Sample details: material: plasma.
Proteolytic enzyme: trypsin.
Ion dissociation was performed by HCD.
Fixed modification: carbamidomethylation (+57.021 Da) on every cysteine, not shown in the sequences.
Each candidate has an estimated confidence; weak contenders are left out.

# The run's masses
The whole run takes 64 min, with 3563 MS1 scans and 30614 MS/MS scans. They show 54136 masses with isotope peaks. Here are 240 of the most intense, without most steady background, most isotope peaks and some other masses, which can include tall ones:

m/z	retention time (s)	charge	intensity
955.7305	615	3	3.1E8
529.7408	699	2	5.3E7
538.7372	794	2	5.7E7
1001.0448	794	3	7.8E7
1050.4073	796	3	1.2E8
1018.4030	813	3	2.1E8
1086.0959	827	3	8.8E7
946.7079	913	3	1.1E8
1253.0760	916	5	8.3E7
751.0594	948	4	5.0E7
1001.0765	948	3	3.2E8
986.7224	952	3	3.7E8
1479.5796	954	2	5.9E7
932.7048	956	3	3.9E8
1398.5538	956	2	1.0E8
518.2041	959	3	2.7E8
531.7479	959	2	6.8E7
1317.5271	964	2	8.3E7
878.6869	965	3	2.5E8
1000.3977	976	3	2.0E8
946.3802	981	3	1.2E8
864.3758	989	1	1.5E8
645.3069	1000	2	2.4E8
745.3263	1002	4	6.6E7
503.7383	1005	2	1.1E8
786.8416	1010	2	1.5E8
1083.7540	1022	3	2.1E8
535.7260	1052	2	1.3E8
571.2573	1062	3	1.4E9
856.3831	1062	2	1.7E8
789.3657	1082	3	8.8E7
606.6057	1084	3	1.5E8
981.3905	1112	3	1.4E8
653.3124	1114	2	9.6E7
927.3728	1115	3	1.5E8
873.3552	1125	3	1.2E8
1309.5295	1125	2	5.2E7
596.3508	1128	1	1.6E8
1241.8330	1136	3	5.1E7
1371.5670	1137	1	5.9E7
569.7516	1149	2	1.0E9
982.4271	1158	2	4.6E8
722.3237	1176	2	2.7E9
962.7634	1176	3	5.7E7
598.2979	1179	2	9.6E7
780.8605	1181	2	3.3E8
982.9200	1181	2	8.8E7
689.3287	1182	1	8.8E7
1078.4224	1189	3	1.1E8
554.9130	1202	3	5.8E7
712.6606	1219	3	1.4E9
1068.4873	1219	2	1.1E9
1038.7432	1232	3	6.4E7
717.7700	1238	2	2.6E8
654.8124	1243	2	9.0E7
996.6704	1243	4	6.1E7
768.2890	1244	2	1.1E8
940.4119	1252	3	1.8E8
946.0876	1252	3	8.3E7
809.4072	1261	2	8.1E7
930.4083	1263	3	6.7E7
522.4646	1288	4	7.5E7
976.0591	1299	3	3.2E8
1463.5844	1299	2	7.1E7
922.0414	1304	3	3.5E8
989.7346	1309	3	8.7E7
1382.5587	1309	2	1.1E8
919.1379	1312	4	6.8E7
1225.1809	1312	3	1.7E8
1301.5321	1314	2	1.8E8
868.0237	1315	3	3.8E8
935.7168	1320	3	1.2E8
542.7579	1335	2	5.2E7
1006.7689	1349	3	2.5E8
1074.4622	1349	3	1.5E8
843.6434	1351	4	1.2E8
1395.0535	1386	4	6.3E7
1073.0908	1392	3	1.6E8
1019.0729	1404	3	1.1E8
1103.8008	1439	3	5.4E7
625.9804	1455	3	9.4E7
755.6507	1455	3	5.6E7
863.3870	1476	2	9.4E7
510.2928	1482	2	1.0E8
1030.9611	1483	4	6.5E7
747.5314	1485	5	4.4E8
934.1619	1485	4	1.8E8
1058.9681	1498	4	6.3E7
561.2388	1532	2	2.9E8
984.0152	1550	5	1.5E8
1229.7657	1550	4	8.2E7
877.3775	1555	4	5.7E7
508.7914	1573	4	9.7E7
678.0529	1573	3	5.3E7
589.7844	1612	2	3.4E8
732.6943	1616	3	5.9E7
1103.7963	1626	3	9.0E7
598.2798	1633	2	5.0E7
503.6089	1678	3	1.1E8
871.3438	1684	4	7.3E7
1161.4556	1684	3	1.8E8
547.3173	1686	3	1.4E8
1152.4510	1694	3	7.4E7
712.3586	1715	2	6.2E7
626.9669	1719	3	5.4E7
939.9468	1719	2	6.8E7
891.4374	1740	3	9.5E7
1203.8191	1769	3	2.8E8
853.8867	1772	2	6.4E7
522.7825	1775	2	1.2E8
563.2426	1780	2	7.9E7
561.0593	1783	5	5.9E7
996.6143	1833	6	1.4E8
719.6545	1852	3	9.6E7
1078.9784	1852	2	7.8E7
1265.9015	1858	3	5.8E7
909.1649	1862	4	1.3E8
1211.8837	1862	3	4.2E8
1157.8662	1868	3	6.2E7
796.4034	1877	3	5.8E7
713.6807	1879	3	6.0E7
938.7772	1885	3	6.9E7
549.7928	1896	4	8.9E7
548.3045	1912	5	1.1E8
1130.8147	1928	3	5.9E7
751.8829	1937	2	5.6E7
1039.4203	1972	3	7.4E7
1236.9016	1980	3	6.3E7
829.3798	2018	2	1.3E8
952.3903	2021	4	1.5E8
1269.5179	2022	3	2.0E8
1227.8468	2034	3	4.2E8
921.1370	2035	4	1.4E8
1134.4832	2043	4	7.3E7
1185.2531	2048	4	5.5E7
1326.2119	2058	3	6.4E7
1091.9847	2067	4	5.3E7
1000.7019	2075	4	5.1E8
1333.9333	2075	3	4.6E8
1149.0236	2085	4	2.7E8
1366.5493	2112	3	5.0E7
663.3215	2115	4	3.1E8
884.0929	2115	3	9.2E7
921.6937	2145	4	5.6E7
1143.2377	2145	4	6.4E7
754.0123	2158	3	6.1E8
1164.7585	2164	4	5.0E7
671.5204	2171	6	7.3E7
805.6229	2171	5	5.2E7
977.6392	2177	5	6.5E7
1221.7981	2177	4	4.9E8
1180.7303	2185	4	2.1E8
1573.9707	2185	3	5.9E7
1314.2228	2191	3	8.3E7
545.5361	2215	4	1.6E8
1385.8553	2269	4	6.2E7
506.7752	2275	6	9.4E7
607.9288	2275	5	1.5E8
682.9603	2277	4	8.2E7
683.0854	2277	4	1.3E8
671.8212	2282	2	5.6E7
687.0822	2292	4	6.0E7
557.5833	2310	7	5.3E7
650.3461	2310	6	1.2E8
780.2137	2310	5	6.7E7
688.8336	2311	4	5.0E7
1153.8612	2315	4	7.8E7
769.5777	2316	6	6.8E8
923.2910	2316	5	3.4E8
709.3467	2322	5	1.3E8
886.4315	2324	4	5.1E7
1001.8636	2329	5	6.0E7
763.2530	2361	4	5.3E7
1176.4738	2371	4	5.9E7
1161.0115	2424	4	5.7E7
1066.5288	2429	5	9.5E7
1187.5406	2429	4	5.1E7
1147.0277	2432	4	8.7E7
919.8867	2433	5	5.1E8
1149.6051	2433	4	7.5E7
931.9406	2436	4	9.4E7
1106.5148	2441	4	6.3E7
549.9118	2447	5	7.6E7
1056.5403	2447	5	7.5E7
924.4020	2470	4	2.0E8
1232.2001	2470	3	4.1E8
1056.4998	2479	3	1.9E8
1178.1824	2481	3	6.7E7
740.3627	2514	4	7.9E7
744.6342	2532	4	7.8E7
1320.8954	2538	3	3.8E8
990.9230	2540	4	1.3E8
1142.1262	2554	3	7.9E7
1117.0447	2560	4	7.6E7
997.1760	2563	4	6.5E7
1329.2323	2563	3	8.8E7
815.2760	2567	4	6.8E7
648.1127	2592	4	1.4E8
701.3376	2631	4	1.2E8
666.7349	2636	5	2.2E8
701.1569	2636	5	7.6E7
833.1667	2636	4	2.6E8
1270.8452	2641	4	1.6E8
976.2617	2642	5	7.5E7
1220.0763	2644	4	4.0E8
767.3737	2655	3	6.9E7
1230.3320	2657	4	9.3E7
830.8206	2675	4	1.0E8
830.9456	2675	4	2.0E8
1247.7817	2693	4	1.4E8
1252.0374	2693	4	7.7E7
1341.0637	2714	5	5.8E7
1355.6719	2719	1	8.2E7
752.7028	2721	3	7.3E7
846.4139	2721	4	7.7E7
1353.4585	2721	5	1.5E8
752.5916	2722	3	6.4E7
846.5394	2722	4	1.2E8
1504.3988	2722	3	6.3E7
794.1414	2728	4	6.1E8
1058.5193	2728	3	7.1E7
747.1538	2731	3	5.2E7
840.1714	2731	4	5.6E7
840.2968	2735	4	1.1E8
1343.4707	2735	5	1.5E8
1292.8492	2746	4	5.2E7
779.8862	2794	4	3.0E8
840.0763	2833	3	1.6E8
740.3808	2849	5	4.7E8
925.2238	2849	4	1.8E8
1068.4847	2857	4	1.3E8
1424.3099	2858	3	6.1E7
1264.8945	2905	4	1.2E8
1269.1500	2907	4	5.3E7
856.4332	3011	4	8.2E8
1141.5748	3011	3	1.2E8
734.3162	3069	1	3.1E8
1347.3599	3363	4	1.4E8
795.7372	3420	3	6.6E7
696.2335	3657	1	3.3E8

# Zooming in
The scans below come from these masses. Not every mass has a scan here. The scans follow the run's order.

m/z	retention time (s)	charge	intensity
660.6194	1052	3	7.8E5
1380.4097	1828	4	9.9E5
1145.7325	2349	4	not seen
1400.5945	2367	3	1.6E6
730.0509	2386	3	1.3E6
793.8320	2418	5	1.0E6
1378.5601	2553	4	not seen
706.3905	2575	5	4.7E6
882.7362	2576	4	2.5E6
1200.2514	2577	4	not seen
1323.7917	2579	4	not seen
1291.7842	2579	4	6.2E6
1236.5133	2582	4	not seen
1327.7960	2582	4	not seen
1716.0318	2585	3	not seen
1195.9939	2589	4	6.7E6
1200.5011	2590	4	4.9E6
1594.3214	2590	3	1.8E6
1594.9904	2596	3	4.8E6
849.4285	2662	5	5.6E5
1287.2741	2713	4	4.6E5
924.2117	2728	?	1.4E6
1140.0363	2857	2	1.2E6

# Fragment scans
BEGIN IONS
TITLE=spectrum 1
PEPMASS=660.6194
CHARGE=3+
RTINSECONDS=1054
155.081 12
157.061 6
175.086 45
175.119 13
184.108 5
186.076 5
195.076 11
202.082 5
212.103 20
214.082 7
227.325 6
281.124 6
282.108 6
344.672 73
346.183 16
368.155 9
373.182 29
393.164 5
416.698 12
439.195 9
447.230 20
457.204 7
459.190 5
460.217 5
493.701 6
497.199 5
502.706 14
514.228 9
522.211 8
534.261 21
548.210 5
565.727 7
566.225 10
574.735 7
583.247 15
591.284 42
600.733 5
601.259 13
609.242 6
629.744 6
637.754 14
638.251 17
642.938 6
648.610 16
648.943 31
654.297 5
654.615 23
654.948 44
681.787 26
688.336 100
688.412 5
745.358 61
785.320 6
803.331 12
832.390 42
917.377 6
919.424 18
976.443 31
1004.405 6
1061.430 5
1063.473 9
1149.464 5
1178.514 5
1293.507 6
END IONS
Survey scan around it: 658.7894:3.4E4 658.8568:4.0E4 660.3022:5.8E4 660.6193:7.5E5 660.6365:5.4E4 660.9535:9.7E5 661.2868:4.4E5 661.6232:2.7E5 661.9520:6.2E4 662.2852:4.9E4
Candidate sequences: none found

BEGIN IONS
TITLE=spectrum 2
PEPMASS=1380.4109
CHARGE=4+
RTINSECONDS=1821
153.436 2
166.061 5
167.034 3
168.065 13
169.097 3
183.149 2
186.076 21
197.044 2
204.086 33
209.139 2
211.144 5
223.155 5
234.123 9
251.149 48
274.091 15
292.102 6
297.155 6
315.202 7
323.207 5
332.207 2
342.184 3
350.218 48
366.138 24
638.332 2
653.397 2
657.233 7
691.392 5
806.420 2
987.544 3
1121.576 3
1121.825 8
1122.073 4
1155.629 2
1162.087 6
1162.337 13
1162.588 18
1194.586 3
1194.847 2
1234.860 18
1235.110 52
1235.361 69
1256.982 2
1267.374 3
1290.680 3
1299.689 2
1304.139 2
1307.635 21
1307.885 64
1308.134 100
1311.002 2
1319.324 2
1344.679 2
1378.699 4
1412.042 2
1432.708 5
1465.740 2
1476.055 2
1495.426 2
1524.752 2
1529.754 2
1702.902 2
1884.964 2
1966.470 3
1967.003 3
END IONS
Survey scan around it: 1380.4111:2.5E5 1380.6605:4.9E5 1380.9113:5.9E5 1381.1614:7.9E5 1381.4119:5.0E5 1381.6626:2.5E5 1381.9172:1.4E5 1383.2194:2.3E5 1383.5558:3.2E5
Candidate sequences: no peptide assigned

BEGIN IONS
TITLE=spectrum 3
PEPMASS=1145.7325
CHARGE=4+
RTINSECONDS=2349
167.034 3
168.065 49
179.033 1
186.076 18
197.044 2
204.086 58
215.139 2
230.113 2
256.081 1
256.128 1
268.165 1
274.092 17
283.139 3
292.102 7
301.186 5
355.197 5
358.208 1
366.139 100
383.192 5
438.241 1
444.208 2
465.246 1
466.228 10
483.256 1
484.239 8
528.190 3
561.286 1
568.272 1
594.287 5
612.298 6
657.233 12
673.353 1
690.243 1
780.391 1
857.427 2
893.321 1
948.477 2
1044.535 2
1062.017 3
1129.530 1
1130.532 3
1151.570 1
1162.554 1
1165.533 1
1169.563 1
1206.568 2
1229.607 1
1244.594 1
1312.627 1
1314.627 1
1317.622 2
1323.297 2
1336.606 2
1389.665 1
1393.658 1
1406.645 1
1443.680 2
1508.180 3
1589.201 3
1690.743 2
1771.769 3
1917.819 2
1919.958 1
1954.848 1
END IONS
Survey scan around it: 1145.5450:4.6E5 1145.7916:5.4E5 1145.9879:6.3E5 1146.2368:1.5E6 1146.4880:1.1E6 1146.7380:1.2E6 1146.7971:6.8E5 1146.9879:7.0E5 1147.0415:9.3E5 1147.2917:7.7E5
Candidate sequences: {"SVQEIQATFFYFTPN(HexNAc4Hex6NeuAc3)K via the M+2 peak": "highly likely, 90%"}
Labelled peaks: 366.14 (HexHexNAc oxonium), 204.09 (HexNAc oxonium), 168.07 (HexNAc-2H2O oxonium), 186.08 (HexNAc-H2O oxonium), 274.09 (NeuAc-H2O oxonium), 657.23 (HexHexNAcNeuAc oxonium), 292.10 (NeuAc oxonium), 528.19 (Hex2HexNAc oxonium), 1062.02 (Y1++), 857.43 (b8+), 1443.68 (b12-H2O+), 444.21 (b4+), 358.21 (y3+), 1314.63 (b11+), 1151.57 (b10+), 1919.96 (Y0+), 1406.65 (Y5++), 1244.59 (Y3++)

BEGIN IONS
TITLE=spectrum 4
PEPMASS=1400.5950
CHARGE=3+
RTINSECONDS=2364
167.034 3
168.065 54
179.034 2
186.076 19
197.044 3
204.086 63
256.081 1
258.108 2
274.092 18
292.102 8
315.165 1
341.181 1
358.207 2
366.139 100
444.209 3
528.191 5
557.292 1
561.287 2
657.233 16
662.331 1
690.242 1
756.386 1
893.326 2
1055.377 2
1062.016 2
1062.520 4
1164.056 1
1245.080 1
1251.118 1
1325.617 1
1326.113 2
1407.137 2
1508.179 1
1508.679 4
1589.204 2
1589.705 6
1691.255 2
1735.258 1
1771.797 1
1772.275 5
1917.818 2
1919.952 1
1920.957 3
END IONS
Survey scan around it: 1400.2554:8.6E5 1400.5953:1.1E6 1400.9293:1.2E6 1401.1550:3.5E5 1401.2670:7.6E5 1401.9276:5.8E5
Candidate sequences: {"SVQEIQATFFYFTPN(HexNAc5Hex6NeuAc1)K via the M+1 peak": "highly likely, 90%"}
Labelled peaks: 366.14 (HexHexNAc oxonium), 204.09 (HexNAc oxonium), 168.07 (HexNAc-2H2O oxonium), 186.08 (HexNAc-H2O oxonium), 274.09 (NeuAc-H2O oxonium), 657.23 (HexHexNAcNeuAc oxonium), 292.10 (NeuAc oxonium), 528.19 (Hex2HexNAc oxonium), 1062.52 (Y1++ M+1), 444.21 (b4+), 1920.96 (Y0+ M+1), 1326.11 (Y4++ M+1), 1062.02 (Y1++), 258.11 (int. QE), 358.21 (y3+), 1919.95 (Y0+), 557.29 (b5+), 1325.62 (Y4++), 756.39 (b7+), 315.17 (b3+), 341.18 (y3-NH3+)

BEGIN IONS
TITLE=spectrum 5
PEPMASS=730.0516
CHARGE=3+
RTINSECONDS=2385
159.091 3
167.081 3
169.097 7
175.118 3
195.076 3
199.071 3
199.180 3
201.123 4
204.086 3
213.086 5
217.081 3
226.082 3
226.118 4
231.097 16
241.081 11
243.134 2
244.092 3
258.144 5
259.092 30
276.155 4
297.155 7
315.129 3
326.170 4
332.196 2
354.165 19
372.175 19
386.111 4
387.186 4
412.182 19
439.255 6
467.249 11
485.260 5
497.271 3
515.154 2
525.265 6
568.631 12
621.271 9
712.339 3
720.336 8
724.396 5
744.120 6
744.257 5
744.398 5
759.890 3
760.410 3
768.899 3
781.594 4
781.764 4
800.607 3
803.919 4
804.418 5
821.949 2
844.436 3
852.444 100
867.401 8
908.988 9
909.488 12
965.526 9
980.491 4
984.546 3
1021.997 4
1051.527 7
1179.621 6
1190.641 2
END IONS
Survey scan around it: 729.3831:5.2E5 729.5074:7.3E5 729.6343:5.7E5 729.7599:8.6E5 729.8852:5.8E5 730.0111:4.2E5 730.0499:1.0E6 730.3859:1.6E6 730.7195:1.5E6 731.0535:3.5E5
Candidate sequences: {"EELLPAQDIKALFVSEEEK": "almost certain, 99%"}
Labelled peaks: 852.44 (y15++), 259.09 (b2+), 354.17 (b3-H2O+), 412.18 (int. PAQD), 372.18 (b3+), 231.10 (a2+), 909.49 (y16++ M+1), 241.08 (b2-H2O+), 467.25 (b4-H2O+), 908.99 (y16++), 621.27 (y5+), 965.53 (y17++), 867.40 (y7+), 720.34 (y6+), 1051.53 (y9+), 169.10 (int. PA), 297.16 (int. PAQ), 525.27 (int. PAQDI), 1179.62 (y10+), 804.42 (y14++ M+1), 258.14 (y2-H2O+), 485.26 (b4+), 980.49 (y8+), 803.92 (y14++), 276.16 (y2+), 387.19 (y3-H2O+), 217.08 (int. SE), 315.13 (int. AQD), 199.07 (int. SE-H2O), 759.89 (y13-NH3++), 244.09 (int. QD), 332.20 (int. ALF), 243.13 (int. EL), 1190.64 (b11-H2O+)

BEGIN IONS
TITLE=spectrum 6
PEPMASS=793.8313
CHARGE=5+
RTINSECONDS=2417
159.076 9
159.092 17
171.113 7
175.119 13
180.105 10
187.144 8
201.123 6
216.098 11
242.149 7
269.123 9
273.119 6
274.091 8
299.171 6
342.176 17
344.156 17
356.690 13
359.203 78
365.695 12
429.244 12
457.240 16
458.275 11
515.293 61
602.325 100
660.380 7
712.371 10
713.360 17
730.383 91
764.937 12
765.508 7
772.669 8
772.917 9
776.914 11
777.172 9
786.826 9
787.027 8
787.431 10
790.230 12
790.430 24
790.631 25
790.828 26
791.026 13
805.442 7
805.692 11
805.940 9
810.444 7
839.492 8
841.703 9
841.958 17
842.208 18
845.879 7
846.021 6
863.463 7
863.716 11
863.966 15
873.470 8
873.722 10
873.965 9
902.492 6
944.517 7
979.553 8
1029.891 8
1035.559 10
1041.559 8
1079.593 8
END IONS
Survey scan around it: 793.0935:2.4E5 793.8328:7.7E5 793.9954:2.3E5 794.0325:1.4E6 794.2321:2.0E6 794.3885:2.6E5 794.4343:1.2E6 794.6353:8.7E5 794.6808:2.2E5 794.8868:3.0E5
Candidate sequences: {"ASQGISSYLAWYQQKPGKAPKLLIYAASTLQSGVPSR": "highly likely, 90%"}
Labelled peaks: 602.33 (y6+), 730.38 (y7+), 359.20 (y3+), 515.29 (y5+), 790.83 (p-NH3^5 M+2), 790.63 (p-NH3^5 M+1), 790.43 (p-NH3^5), 159.09 (imm W), 342.18 (y3-NH3+), 344.16 (b4+), 713.36 (y7-NH3+), 457.24 (b5+), 356.69 (y7-H2O++), 791.03 (p-NH3^5 M+3), 175.12 (y1+), 429.24 (a5+), 365.70 (y7++), 790.23 (p-H2O^5), 216.10 (int. SQ), 458.28 (y4+), 180.11 (y3++), 712.37 (y7-H2O+), 269.12 (b3-H2O+), 159.08 (b2+), 772.92 (y15-H2O++), 1041.56 (b29+++), 242.15 (int. LQ), 171.11 (int. GI), 944.52 (y9+), 299.17 (int. QGI), 273.12 (int. SQG), 201.12 (int. IS)

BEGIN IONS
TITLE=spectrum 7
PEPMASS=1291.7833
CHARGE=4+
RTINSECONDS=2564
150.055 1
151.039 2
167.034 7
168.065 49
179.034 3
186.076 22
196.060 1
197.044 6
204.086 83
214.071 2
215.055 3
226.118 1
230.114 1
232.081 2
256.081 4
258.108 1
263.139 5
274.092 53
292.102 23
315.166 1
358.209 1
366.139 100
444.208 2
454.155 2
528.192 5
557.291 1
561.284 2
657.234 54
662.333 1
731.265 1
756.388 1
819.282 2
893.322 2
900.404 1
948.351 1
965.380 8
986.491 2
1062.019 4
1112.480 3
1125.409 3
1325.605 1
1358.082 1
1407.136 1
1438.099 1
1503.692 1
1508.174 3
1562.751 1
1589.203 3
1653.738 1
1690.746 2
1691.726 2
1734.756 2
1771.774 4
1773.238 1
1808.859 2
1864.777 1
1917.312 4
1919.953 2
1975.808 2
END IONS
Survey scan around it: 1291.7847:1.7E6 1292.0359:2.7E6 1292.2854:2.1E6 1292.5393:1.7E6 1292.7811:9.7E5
Candidate sequences: {"SVQEIQATFFYFTPNK carrying about 3244 Da of N-glycan of unsettled composition": "highly likely, 90%"}
Labelled peaks: 366.14 (HexHexNAc oxonium), 204.09 (HexNAc oxonium), 657.23 (HexHexNAcNeuAc oxonium), 274.09 (NeuAc-H2O oxonium), 168.07 (HexNAc-2H2O oxonium), 292.10 (NeuAc oxonium), 186.08 (HexNAc-H2O oxonium), 528.19 (Hex2HexNAc oxonium), 1062.02 (Y1++), 444.21 (b4+), 1919.95 (Y0+), 986.49 (b9-H2O+), 230.11 (int. QE-CO), 358.21 (y3+), 557.29 (b5+), 315.17 (b3+), 1325.61 (Y4++), 258.11 (int. QE), 756.39 (b7+), 1562.75 (b13+)

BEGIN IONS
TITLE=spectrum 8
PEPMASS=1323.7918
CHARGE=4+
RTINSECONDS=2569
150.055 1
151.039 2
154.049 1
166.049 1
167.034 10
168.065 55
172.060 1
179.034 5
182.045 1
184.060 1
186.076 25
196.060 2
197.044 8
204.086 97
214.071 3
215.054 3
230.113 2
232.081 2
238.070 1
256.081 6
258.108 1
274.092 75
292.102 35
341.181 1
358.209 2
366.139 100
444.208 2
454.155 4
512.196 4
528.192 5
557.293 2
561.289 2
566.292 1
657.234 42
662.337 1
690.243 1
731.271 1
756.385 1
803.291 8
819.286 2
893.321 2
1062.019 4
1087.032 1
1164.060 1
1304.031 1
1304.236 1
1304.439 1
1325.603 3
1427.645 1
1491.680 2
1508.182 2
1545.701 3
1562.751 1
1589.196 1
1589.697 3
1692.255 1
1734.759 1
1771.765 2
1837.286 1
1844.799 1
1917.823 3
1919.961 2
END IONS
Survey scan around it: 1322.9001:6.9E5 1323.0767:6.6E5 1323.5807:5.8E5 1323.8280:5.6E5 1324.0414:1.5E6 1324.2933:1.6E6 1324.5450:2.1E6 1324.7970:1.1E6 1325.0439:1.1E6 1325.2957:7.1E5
Candidate sequences: {"SVQEIQATFFYFTPN(HexNAc6Hex7Fuc1NeuAc3)K": "highly likely, 90%"}
Labelled peaks: 366.14 (HexHexNAc oxonium), 204.09 (HexNAc oxonium), 274.09 (NeuAc-H2O oxonium), 168.07 (HexNAc-2H2O oxonium), 657.23 (HexHexNAcNeuAc oxonium), 292.10 (NeuAc oxonium), 186.08 (HexNAc-H2O oxonium), 528.19 (Hex2HexNAc oxonium), 512.20 (HexHexNAcFuc oxonium), 1062.02 (Y1++), 1325.60 (Y4++), 444.21 (b4+), 1919.96 (Y0+), 557.29 (b5+), 358.21 (y3+), 230.11 (int. QE-CO), 756.39 (b7+), 1562.75 (b13+), 258.11 (int. QE), 341.18 (y3-NH3+)

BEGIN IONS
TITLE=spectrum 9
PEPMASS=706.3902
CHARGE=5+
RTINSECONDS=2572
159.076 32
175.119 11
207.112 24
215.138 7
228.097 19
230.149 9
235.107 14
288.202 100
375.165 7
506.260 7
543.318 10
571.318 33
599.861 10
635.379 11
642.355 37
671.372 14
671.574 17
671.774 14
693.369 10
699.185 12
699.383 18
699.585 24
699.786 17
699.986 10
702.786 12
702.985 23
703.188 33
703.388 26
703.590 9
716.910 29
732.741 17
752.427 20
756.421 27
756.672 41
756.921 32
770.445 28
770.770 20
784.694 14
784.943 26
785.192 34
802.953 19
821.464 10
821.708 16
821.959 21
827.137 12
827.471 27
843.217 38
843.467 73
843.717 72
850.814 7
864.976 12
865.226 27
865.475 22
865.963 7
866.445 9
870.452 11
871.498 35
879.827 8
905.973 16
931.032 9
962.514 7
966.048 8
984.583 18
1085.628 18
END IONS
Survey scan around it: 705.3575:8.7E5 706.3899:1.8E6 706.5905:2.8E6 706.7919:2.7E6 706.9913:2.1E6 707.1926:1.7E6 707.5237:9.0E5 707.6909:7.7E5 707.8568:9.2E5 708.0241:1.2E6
Candidate sequences: {"ASSFLGEKASAGLLGAHAAAITAYALTLTKAPADLR": "almost certain, 99%"}
Labelled peaks: 288.20 (y2+), 642.36 (y6+), 871.50 (y8+), 703.19 (p-NH3^5 M+1), 571.32 (y5+), 159.08 (b2+), 716.91 (y13++), 770.45 (y7+), 827.47 (y25+++ M+1), 703.39 (p-NH3^5 M+2), 207.11 (int. SF-CO), 702.99 (p-NH3^5), 752.43 (y14++), 228.10 (b3-H2O+), 802.95 (y15++), 1085.63 (y10+), 984.58 (y9+), 732.74 (y22+++), 905.97 (b20++), 235.11 (int. SF), 827.14 (y25+++), 702.79 (p-H2O^5), 870.45 (b19++), 175.12 (y1+), 635.38 (y12++), 543.32 (y10++), 599.86 (y11++), 230.15 (int. TK), 703.59 (p-NH3^5 M+3), 879.83 (y27+++), 966.05 (y19++), 506.26 (b5+), 375.17 (b4-H2O+), 850.81 (y26+++), 962.51 (b21++), 215.14 (int. IT)

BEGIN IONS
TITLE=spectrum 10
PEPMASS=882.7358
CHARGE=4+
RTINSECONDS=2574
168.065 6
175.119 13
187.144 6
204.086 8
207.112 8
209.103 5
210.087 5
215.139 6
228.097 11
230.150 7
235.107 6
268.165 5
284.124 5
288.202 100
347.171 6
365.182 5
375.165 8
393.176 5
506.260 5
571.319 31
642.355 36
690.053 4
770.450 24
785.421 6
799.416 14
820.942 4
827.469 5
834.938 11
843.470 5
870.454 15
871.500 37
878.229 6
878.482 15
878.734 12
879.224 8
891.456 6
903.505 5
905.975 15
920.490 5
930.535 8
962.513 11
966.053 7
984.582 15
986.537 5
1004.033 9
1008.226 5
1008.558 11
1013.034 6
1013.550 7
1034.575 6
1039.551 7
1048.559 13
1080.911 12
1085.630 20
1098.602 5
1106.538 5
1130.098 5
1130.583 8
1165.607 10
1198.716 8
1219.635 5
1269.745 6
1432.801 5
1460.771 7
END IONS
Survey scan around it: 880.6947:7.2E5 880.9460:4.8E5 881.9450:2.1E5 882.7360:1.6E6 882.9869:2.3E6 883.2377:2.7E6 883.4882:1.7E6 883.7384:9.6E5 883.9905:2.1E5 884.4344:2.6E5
The same neutral mass as scan 9, at another charge and at about the same time. Recurring here: scan 9's y2+, y5+, y6+, y7+, y8+, y9+, y10+ and y19++.
Candidate sequences: {"ASSFLGEKASAGLLGAHAAAITAYALTLTKAPADLR": "almost certain, 99%"}
Labelled peaks: 288.20 (y2+), 871.50 (y8+), 642.36 (y6+), 571.32 (y5+), 770.45 (y7+), 1085.63 (y10+), 984.58 (y9+), 878.48 (p-NH3++++), 870.45 (b19++), 905.98 (b20++), 799.42 (b17++), 1048.56 (b23++), 175.12 (y1+), 878.73 (p-NH3++++ M+1), 1080.91 (b34+++), 962.51 (b21++), 1008.56 (y31+++ M+1), 228.10 (b3-H2O+), 834.94 (b18++), 1165.61 (b25++), 1004.03 (b22-H2O++), 930.54 (y18++), 1198.72 (y11+), 375.17 (b4-H2O+), 207.11 (int. SF-CO), 966.05 (y19++), 1460.77 (b16+), 230.15 (int. TK), 1039.55 (b23-H2O++), 1269.75 (y12+), 235.11 (int. SF), 1034.58 (y20++), 215.14 (int. IT), 891.46 (b9+), 878.23 (p-H2O++++), 1013.03 (b22++), 187.14 (int. IT-CO), 986.54 (b31+++), 1130.10 (b24++), 1098.60 (y22++), 284.12 (int. PAD), 393.18 (b4+), 365.18 (a4+), 209.10 (int. AH), 1008.23 (y31+++), 1106.54 (b12+), 1219.64 (b13+), 506.26 (b5+), 903.51 (y28+++), 1432.80 (y13+), 690.05 (y20+++)

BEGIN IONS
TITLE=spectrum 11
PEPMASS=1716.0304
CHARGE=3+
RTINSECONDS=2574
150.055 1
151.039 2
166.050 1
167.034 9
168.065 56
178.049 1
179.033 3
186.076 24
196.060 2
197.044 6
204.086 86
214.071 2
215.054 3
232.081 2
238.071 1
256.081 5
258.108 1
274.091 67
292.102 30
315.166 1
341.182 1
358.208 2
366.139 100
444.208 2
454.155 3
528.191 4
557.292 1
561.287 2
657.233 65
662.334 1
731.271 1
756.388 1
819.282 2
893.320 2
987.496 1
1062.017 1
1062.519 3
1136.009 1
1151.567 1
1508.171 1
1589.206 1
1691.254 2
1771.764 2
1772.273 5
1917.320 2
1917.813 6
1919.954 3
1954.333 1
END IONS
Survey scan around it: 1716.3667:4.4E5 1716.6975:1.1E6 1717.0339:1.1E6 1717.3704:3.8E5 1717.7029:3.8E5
Candidate sequences: {"SVQEIQATFFYFTPN(HexNAc6Hex7NeuAc3)K": "highly likely, 90%"}
Labelled peaks: 366.14 (HexHexNAc oxonium), 204.09 (HexNAc oxonium), 274.09 (NeuAc-H2O oxonium), 657.23 (HexHexNAcNeuAc oxonium), 168.07 (HexNAc-2H2O oxonium), 292.10 (NeuAc oxonium), 186.08 (HexNAc-H2O oxonium), 528.19 (Hex2HexNAc oxonium), 1919.95 (Y0+), 1062.52 (Y1++ M+1), 358.21 (y3+), 444.21 (b4+), 341.18 (y3-NH3+), 258.11 (int. QE), 756.39 (b7+), 1062.02 (Y1++), 1151.57 (b10+), 557.29 (b5+), 315.17 (b3+)

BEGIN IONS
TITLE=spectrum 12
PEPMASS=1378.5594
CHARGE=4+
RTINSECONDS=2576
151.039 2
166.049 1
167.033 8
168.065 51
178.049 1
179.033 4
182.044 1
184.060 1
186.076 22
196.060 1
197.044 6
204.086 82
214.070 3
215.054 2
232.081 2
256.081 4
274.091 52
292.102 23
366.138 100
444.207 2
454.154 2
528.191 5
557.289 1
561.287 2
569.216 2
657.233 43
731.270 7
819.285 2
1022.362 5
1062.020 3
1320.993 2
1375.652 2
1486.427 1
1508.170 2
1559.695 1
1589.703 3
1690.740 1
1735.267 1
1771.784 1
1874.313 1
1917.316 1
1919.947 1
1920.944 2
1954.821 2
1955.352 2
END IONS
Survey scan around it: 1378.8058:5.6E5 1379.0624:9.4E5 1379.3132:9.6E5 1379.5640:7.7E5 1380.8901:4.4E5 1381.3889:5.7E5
Candidate sequences: no peptide assigned

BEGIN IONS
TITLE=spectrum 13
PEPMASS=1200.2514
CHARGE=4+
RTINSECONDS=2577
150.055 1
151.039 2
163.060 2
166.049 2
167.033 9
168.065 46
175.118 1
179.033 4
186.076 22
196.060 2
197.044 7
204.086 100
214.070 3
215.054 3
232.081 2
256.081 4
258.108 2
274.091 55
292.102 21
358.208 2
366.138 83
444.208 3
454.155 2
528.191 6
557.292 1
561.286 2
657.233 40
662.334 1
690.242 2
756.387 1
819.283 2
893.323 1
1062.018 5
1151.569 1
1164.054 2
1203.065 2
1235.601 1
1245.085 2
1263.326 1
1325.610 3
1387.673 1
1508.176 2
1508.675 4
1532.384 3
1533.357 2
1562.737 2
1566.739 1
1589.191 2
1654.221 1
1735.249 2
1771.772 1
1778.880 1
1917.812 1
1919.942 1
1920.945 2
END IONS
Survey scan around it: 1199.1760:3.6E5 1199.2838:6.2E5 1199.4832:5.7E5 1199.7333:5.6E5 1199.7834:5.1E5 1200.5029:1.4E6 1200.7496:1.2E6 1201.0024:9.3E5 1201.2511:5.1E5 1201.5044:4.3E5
Candidate sequences: {"SVQEIQATFFYFTPNK, glycosylated (about 2878 Da of glycan, composition uncertain)": "highly likely, 90%"}
Labelled peaks: 204.09 (HexNAc oxonium), 366.14 (HexHexNAc oxonium), 274.09 (NeuAc-H2O oxonium), 168.07 (HexNAc-2H2O oxonium), 657.23 (HexHexNAcNeuAc oxonium), 186.08 (HexNAc-H2O oxonium), 292.10 (NeuAc oxonium), 528.19 (Hex2HexNAc oxonium), 1062.02 (Y1++), 444.21 (b4+), 1325.61 (Y4++), 1920.95 (Y0+ M+1), 258.11 (int. QE), 1562.74 (b13+), 358.21 (y3+), 1919.94 (Y0+), 756.39 (b7+), 557.29 (b5+), 1235.60 (y10+), 1151.57 (b10+)

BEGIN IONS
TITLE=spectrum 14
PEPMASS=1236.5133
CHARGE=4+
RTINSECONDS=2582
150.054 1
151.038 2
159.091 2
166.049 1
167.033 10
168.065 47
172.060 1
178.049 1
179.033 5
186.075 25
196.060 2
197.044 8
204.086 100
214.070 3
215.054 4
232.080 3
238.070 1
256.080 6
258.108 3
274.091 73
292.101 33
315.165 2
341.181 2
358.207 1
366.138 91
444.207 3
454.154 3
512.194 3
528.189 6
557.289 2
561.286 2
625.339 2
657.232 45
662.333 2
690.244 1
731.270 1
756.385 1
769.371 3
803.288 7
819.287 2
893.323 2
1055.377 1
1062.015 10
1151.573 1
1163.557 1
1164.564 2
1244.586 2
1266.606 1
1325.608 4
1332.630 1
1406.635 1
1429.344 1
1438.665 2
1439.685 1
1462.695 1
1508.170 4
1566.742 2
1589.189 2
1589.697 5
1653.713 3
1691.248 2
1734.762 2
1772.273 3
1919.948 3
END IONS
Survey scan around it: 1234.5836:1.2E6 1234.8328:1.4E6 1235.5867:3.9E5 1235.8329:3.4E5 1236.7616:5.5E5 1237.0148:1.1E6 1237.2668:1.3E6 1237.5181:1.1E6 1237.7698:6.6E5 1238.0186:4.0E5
Candidate sequences: {"SVQEIQATFFYFTPNK plus an N-glycan near 3023 Da; its composition is open": "highly likely, 90%"}
Labelled peaks: 204.09 (HexNAc oxonium), 366.14 (HexHexNAc oxonium), 274.09 (NeuAc-H2O oxonium), 168.07 (HexNAc-2H2O oxonium), 657.23 (HexHexNAcNeuAc oxonium), 292.10 (NeuAc oxonium), 186.08 (HexNAc-H2O oxonium), 1062.02 (Y1++), 528.19 (Hex2HexNAc oxonium), 1325.61 (Y4++), 444.21 (b4+), 1919.95 (Y0+), 258.11 (int. QE), 557.29 (b5+), 1244.59 (Y3++), 341.18 (y3-NH3+), 315.17 (b3+), 1164.56 (y9+), 358.21 (y3+), 1163.56 (Y2++), 756.39 (b7+), 1151.57 (b10+), 1406.64 (Y5++)

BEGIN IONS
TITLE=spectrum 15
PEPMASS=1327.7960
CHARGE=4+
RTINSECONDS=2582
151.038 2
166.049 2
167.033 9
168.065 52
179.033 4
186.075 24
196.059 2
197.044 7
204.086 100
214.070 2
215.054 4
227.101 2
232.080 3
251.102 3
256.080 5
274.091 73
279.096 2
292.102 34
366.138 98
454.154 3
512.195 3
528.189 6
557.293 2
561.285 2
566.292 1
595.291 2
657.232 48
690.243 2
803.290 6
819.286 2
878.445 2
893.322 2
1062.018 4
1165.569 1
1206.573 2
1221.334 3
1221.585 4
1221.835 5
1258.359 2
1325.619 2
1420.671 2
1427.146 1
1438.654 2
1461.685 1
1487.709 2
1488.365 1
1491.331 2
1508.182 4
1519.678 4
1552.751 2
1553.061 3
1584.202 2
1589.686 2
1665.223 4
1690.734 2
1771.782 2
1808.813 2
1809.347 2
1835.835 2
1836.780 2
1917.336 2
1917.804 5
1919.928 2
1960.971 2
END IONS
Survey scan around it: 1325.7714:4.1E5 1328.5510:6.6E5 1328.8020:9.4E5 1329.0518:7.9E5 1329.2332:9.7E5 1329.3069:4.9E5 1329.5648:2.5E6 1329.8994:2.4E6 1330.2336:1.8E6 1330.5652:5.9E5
Candidate sequences: no reliable match

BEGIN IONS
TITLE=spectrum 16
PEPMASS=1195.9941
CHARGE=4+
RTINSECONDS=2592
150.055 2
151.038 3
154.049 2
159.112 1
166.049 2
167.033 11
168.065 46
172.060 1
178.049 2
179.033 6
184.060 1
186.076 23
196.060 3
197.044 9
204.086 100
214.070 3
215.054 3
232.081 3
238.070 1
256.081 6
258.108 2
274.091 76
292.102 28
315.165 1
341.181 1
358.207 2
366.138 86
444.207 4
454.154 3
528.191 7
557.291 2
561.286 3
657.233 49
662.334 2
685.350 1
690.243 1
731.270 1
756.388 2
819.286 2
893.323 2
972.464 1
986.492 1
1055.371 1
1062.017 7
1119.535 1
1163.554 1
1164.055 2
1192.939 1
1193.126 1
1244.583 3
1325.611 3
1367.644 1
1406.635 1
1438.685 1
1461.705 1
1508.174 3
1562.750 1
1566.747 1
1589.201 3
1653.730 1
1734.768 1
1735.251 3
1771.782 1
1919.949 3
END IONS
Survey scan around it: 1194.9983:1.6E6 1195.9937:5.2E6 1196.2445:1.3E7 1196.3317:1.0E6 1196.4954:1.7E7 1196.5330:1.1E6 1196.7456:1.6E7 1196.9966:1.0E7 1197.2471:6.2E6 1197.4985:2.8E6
Candidate sequences: {"SVQEIQATFFYFTPN(HexNAc5Hex6NeuAc3)K": "highly likely, 90%"}
Labelled peaks: 204.09 (HexNAc oxonium), 366.14 (HexHexNAc oxonium), 274.09 (NeuAc-H2O oxonium), 657.23 (HexHexNAcNeuAc oxonium), 168.07 (HexNAc-2H2O oxonium), 292.10 (NeuAc oxonium), 186.08 (HexNAc-H2O oxonium), 1062.02 (Y1++), 528.19 (Hex2HexNAc oxonium), 444.21 (b4+), 1325.61 (Y4++), 1244.58 (Y3++), 1919.95 (Y0+), 1164.06 (Y2++ M+1), 258.11 (int. QE), 557.29 (b5+), 358.21 (y3+), 756.39 (b7+), 1406.64 (Y5++), 1163.55 (Y2++), 315.17 (b3+), 986.49 (b9-H2O+), 341.18 (y3-NH3+), 159.11 (a2+), 1562.75 (b13+), 1461.71 (b12+), 685.35 (b6+)

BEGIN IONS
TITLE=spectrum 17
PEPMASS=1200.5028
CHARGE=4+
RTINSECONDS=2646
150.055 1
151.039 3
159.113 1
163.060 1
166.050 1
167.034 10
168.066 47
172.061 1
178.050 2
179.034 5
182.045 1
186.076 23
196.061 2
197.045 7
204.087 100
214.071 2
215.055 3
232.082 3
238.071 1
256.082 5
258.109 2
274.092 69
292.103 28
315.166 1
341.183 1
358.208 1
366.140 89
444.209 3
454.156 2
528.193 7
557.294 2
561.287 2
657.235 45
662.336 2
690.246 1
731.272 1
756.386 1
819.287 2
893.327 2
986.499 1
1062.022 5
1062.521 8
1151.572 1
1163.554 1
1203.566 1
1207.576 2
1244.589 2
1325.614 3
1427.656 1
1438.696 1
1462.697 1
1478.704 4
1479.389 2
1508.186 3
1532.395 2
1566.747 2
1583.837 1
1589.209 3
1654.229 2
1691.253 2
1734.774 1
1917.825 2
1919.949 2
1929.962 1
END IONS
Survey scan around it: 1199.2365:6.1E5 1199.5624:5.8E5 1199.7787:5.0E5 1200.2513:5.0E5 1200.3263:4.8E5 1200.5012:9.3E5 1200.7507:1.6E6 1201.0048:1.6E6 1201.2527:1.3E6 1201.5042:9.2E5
Candidate sequences: {"SVQEIQATFFYFTPNK, glycosylated (about 2879 Da of glycan, composition uncertain)": "highly likely, 90%"}
Labelled peaks: 204.09 (HexNAc oxonium), 366.14 (HexHexNAc oxonium), 274.09 (NeuAc-H2O oxonium), 168.07 (HexNAc-2H2O oxonium), 657.24 (HexHexNAcNeuAc oxonium), 292.10 (NeuAc oxonium), 186.08 (HexNAc-H2O oxonium), 1062.52 (Y1++ M+1), 528.19 (Hex2HexNAc oxonium), 1062.02 (Y1++), 444.21 (b4+), 1325.61 (Y4++), 557.29 (b5+), 1919.95 (Y0+), 258.11 (int. QE), 1244.59 (Y3++), 1151.57 (b10+), 1163.55 (Y2++), 358.21 (y3+), 341.18 (y3-NH3+), 986.50 (b9-H2O+), 756.39 (b7+), 315.17 (b3+), 159.11 (a2+)

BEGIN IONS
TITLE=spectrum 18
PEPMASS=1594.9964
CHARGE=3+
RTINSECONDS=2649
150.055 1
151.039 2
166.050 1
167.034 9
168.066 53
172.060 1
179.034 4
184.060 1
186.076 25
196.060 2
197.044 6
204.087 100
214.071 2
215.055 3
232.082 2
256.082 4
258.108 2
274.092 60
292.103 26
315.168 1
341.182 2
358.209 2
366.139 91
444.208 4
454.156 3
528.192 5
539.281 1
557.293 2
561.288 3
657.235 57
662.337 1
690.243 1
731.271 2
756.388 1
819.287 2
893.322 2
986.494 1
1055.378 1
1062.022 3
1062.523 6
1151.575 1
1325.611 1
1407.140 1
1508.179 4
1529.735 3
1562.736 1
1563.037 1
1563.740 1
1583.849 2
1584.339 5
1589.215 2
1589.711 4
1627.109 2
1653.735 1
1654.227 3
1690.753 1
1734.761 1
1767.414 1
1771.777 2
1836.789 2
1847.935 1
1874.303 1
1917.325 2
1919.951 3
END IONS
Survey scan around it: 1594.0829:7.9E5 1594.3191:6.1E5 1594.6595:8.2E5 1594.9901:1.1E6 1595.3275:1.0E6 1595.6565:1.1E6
Candidate sequences: {"SVQEIQATFFYFTPN(HexNAc5Hex6NeuAc3)K via the M+2 peak": "highly likely, 90%"}
Labelled peaks: 204.09 (HexNAc oxonium), 366.14 (HexHexNAc oxonium), 274.09 (NeuAc-H2O oxonium), 657.24 (HexHexNAcNeuAc oxonium), 168.07 (HexNAc-2H2O oxonium), 292.10 (NeuAc oxonium), 186.08 (HexNAc-H2O oxonium), 1062.52 (Y1++ M+1), 528.19 (Hex2HexNAc oxonium), 444.21 (b4+), 1062.02 (Y1++), 1919.95 (Y0+), 358.21 (y3+), 258.11 (int. QE), 557.29 (b5+), 341.18 (y3-NH3+), 1325.61 (Y4++), 315.17 (b3+), 756.39 (b7+), 1151.58 (b10+), 539.28 (b5-H2O+), 986.49 (b9-H2O+)

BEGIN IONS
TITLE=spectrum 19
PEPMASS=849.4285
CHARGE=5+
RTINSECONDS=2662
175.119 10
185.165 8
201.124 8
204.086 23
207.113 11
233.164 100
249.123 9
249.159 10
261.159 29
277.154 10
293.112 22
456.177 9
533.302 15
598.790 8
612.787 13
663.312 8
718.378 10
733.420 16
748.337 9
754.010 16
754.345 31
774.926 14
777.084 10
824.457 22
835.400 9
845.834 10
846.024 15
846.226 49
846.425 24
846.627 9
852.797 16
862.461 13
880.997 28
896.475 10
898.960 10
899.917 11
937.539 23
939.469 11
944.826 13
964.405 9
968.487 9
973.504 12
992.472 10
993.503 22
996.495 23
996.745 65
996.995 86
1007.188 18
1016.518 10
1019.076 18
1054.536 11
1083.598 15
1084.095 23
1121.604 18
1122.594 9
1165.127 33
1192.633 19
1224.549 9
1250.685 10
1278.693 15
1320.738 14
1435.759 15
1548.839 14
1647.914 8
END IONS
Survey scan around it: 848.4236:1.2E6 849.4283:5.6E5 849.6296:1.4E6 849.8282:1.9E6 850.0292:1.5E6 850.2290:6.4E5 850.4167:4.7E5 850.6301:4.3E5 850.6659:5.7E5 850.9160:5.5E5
Candidate sequences: {"FINDYGTHYITSGSMGGIYEYILVIDKAKMESLGITSR": "almost certain, 99%"}
Labelled peaks: 233.16 (a2+), 846.23 (p-NH3^5 M+1), 1165.13 (y20++), 261.16 (b2+), 881.00 (y16++), 846.43 (p-NH3^5 M+2), 1084.10 (y19++ M+1), 937.54 (y17++), 293.11 (int. YE), 824.46 (y15++), 993.50 (y9+), 1192.63 (y11+), 1121.60 (y10+), 1007.19 (y28+++), 1019.08 (y18++), 733.42 (y7+), 852.80 (y23+++), 533.30 (y5+), 1278.69 (y23++), 1435.76 (y13+), 846.02 (p-NH3^5), 1083.60 (y19++), 1548.84 (y14+), 774.93 (y14++), 1320.74 (y12+), 862.46 (y8+), 612.79 (b10++), 973.50 (y27+++), 249.16 (int. YI-CO), 277.15 (int. YI), 896.48 (y24+++), 845.83 (p-H2O^5), 777.08 (y20+++), 175.12 (y1+), 718.38 (y13++), 846.63 (p-NH3^5 M+3), 456.18 (int. YEY), 201.12 (int. SL), 663.31 (b11++), 1647.91 (y15+)

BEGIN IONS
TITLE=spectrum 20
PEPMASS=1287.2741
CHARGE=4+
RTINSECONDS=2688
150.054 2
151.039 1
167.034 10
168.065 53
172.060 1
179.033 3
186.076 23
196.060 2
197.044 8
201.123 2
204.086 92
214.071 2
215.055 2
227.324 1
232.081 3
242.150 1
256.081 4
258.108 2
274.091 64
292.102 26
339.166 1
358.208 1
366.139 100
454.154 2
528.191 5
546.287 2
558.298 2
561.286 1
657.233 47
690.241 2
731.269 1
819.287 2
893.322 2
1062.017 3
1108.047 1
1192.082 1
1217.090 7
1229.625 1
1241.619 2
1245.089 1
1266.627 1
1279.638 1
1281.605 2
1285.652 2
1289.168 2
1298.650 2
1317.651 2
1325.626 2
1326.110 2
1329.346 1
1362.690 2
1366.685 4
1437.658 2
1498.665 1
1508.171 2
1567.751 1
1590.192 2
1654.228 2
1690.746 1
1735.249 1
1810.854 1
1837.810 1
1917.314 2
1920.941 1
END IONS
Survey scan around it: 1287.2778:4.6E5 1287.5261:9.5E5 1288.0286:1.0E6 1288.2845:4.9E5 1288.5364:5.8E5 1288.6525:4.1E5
Candidate sequences: unassigned

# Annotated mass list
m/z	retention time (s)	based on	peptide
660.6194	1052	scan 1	no label
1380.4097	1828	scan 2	no label
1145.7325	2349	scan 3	SVQEIQATFFYFTPN(HexNAc4Hex6NeuAc3)K via the M+2 peak
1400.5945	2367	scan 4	SVQEIQATFFYFTPN(HexNAc5Hex6NeuAc1)K via the M+1 peak
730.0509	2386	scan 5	EELLPAQDIKALFVSEEEK
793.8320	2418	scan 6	ASQGISSYLAWYQQKPGKAPKLLIYAASTLQSGVPSR
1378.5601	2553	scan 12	no label
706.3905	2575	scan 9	ASSFLGEKASAGLLGAHAAAITAYALTLTKAPADLR
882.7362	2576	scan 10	ASSFLGEKASAGLLGAHAAAITAYALTLTKAPADLR
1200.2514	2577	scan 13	SVQEIQATFFYFTPNK carrying about 2878 Da of N-glycan of unsettled composition
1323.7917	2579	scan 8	SVQEIQATFFYFTPN(HexNAc6Hex7Fuc1NeuAc3)K
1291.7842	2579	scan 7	SVQEIQATFFYFTPNK, glycosylated (about 3244 Da of glycan, composition uncertain)
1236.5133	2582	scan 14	SVQEIQATFFYFTPNK with an N-glycan of about 3023 Da, composition not settled
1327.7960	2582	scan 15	no label
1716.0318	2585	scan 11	SVQEIQATFFYFTPN(HexNAc6Hex7NeuAc3)K
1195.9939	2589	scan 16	SVQEIQATFFYFTPN(HexNAc5Hex6NeuAc3)K
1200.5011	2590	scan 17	SVQEIQATFFYFTPNK carrying about 2879 Da of N-glycan of unsettled composition
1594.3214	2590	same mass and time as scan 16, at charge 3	SVQEIQATFFYFTPN(HexNAc5Hex6NeuAc3)K
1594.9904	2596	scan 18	SVQEIQATFFYFTPN(HexNAc5Hex6NeuAc3)K via the M+2 peak
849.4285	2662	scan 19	FINDYGTHYITSGSMGGIYEYILVIDKAKMESLGITSR
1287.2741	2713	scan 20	no label
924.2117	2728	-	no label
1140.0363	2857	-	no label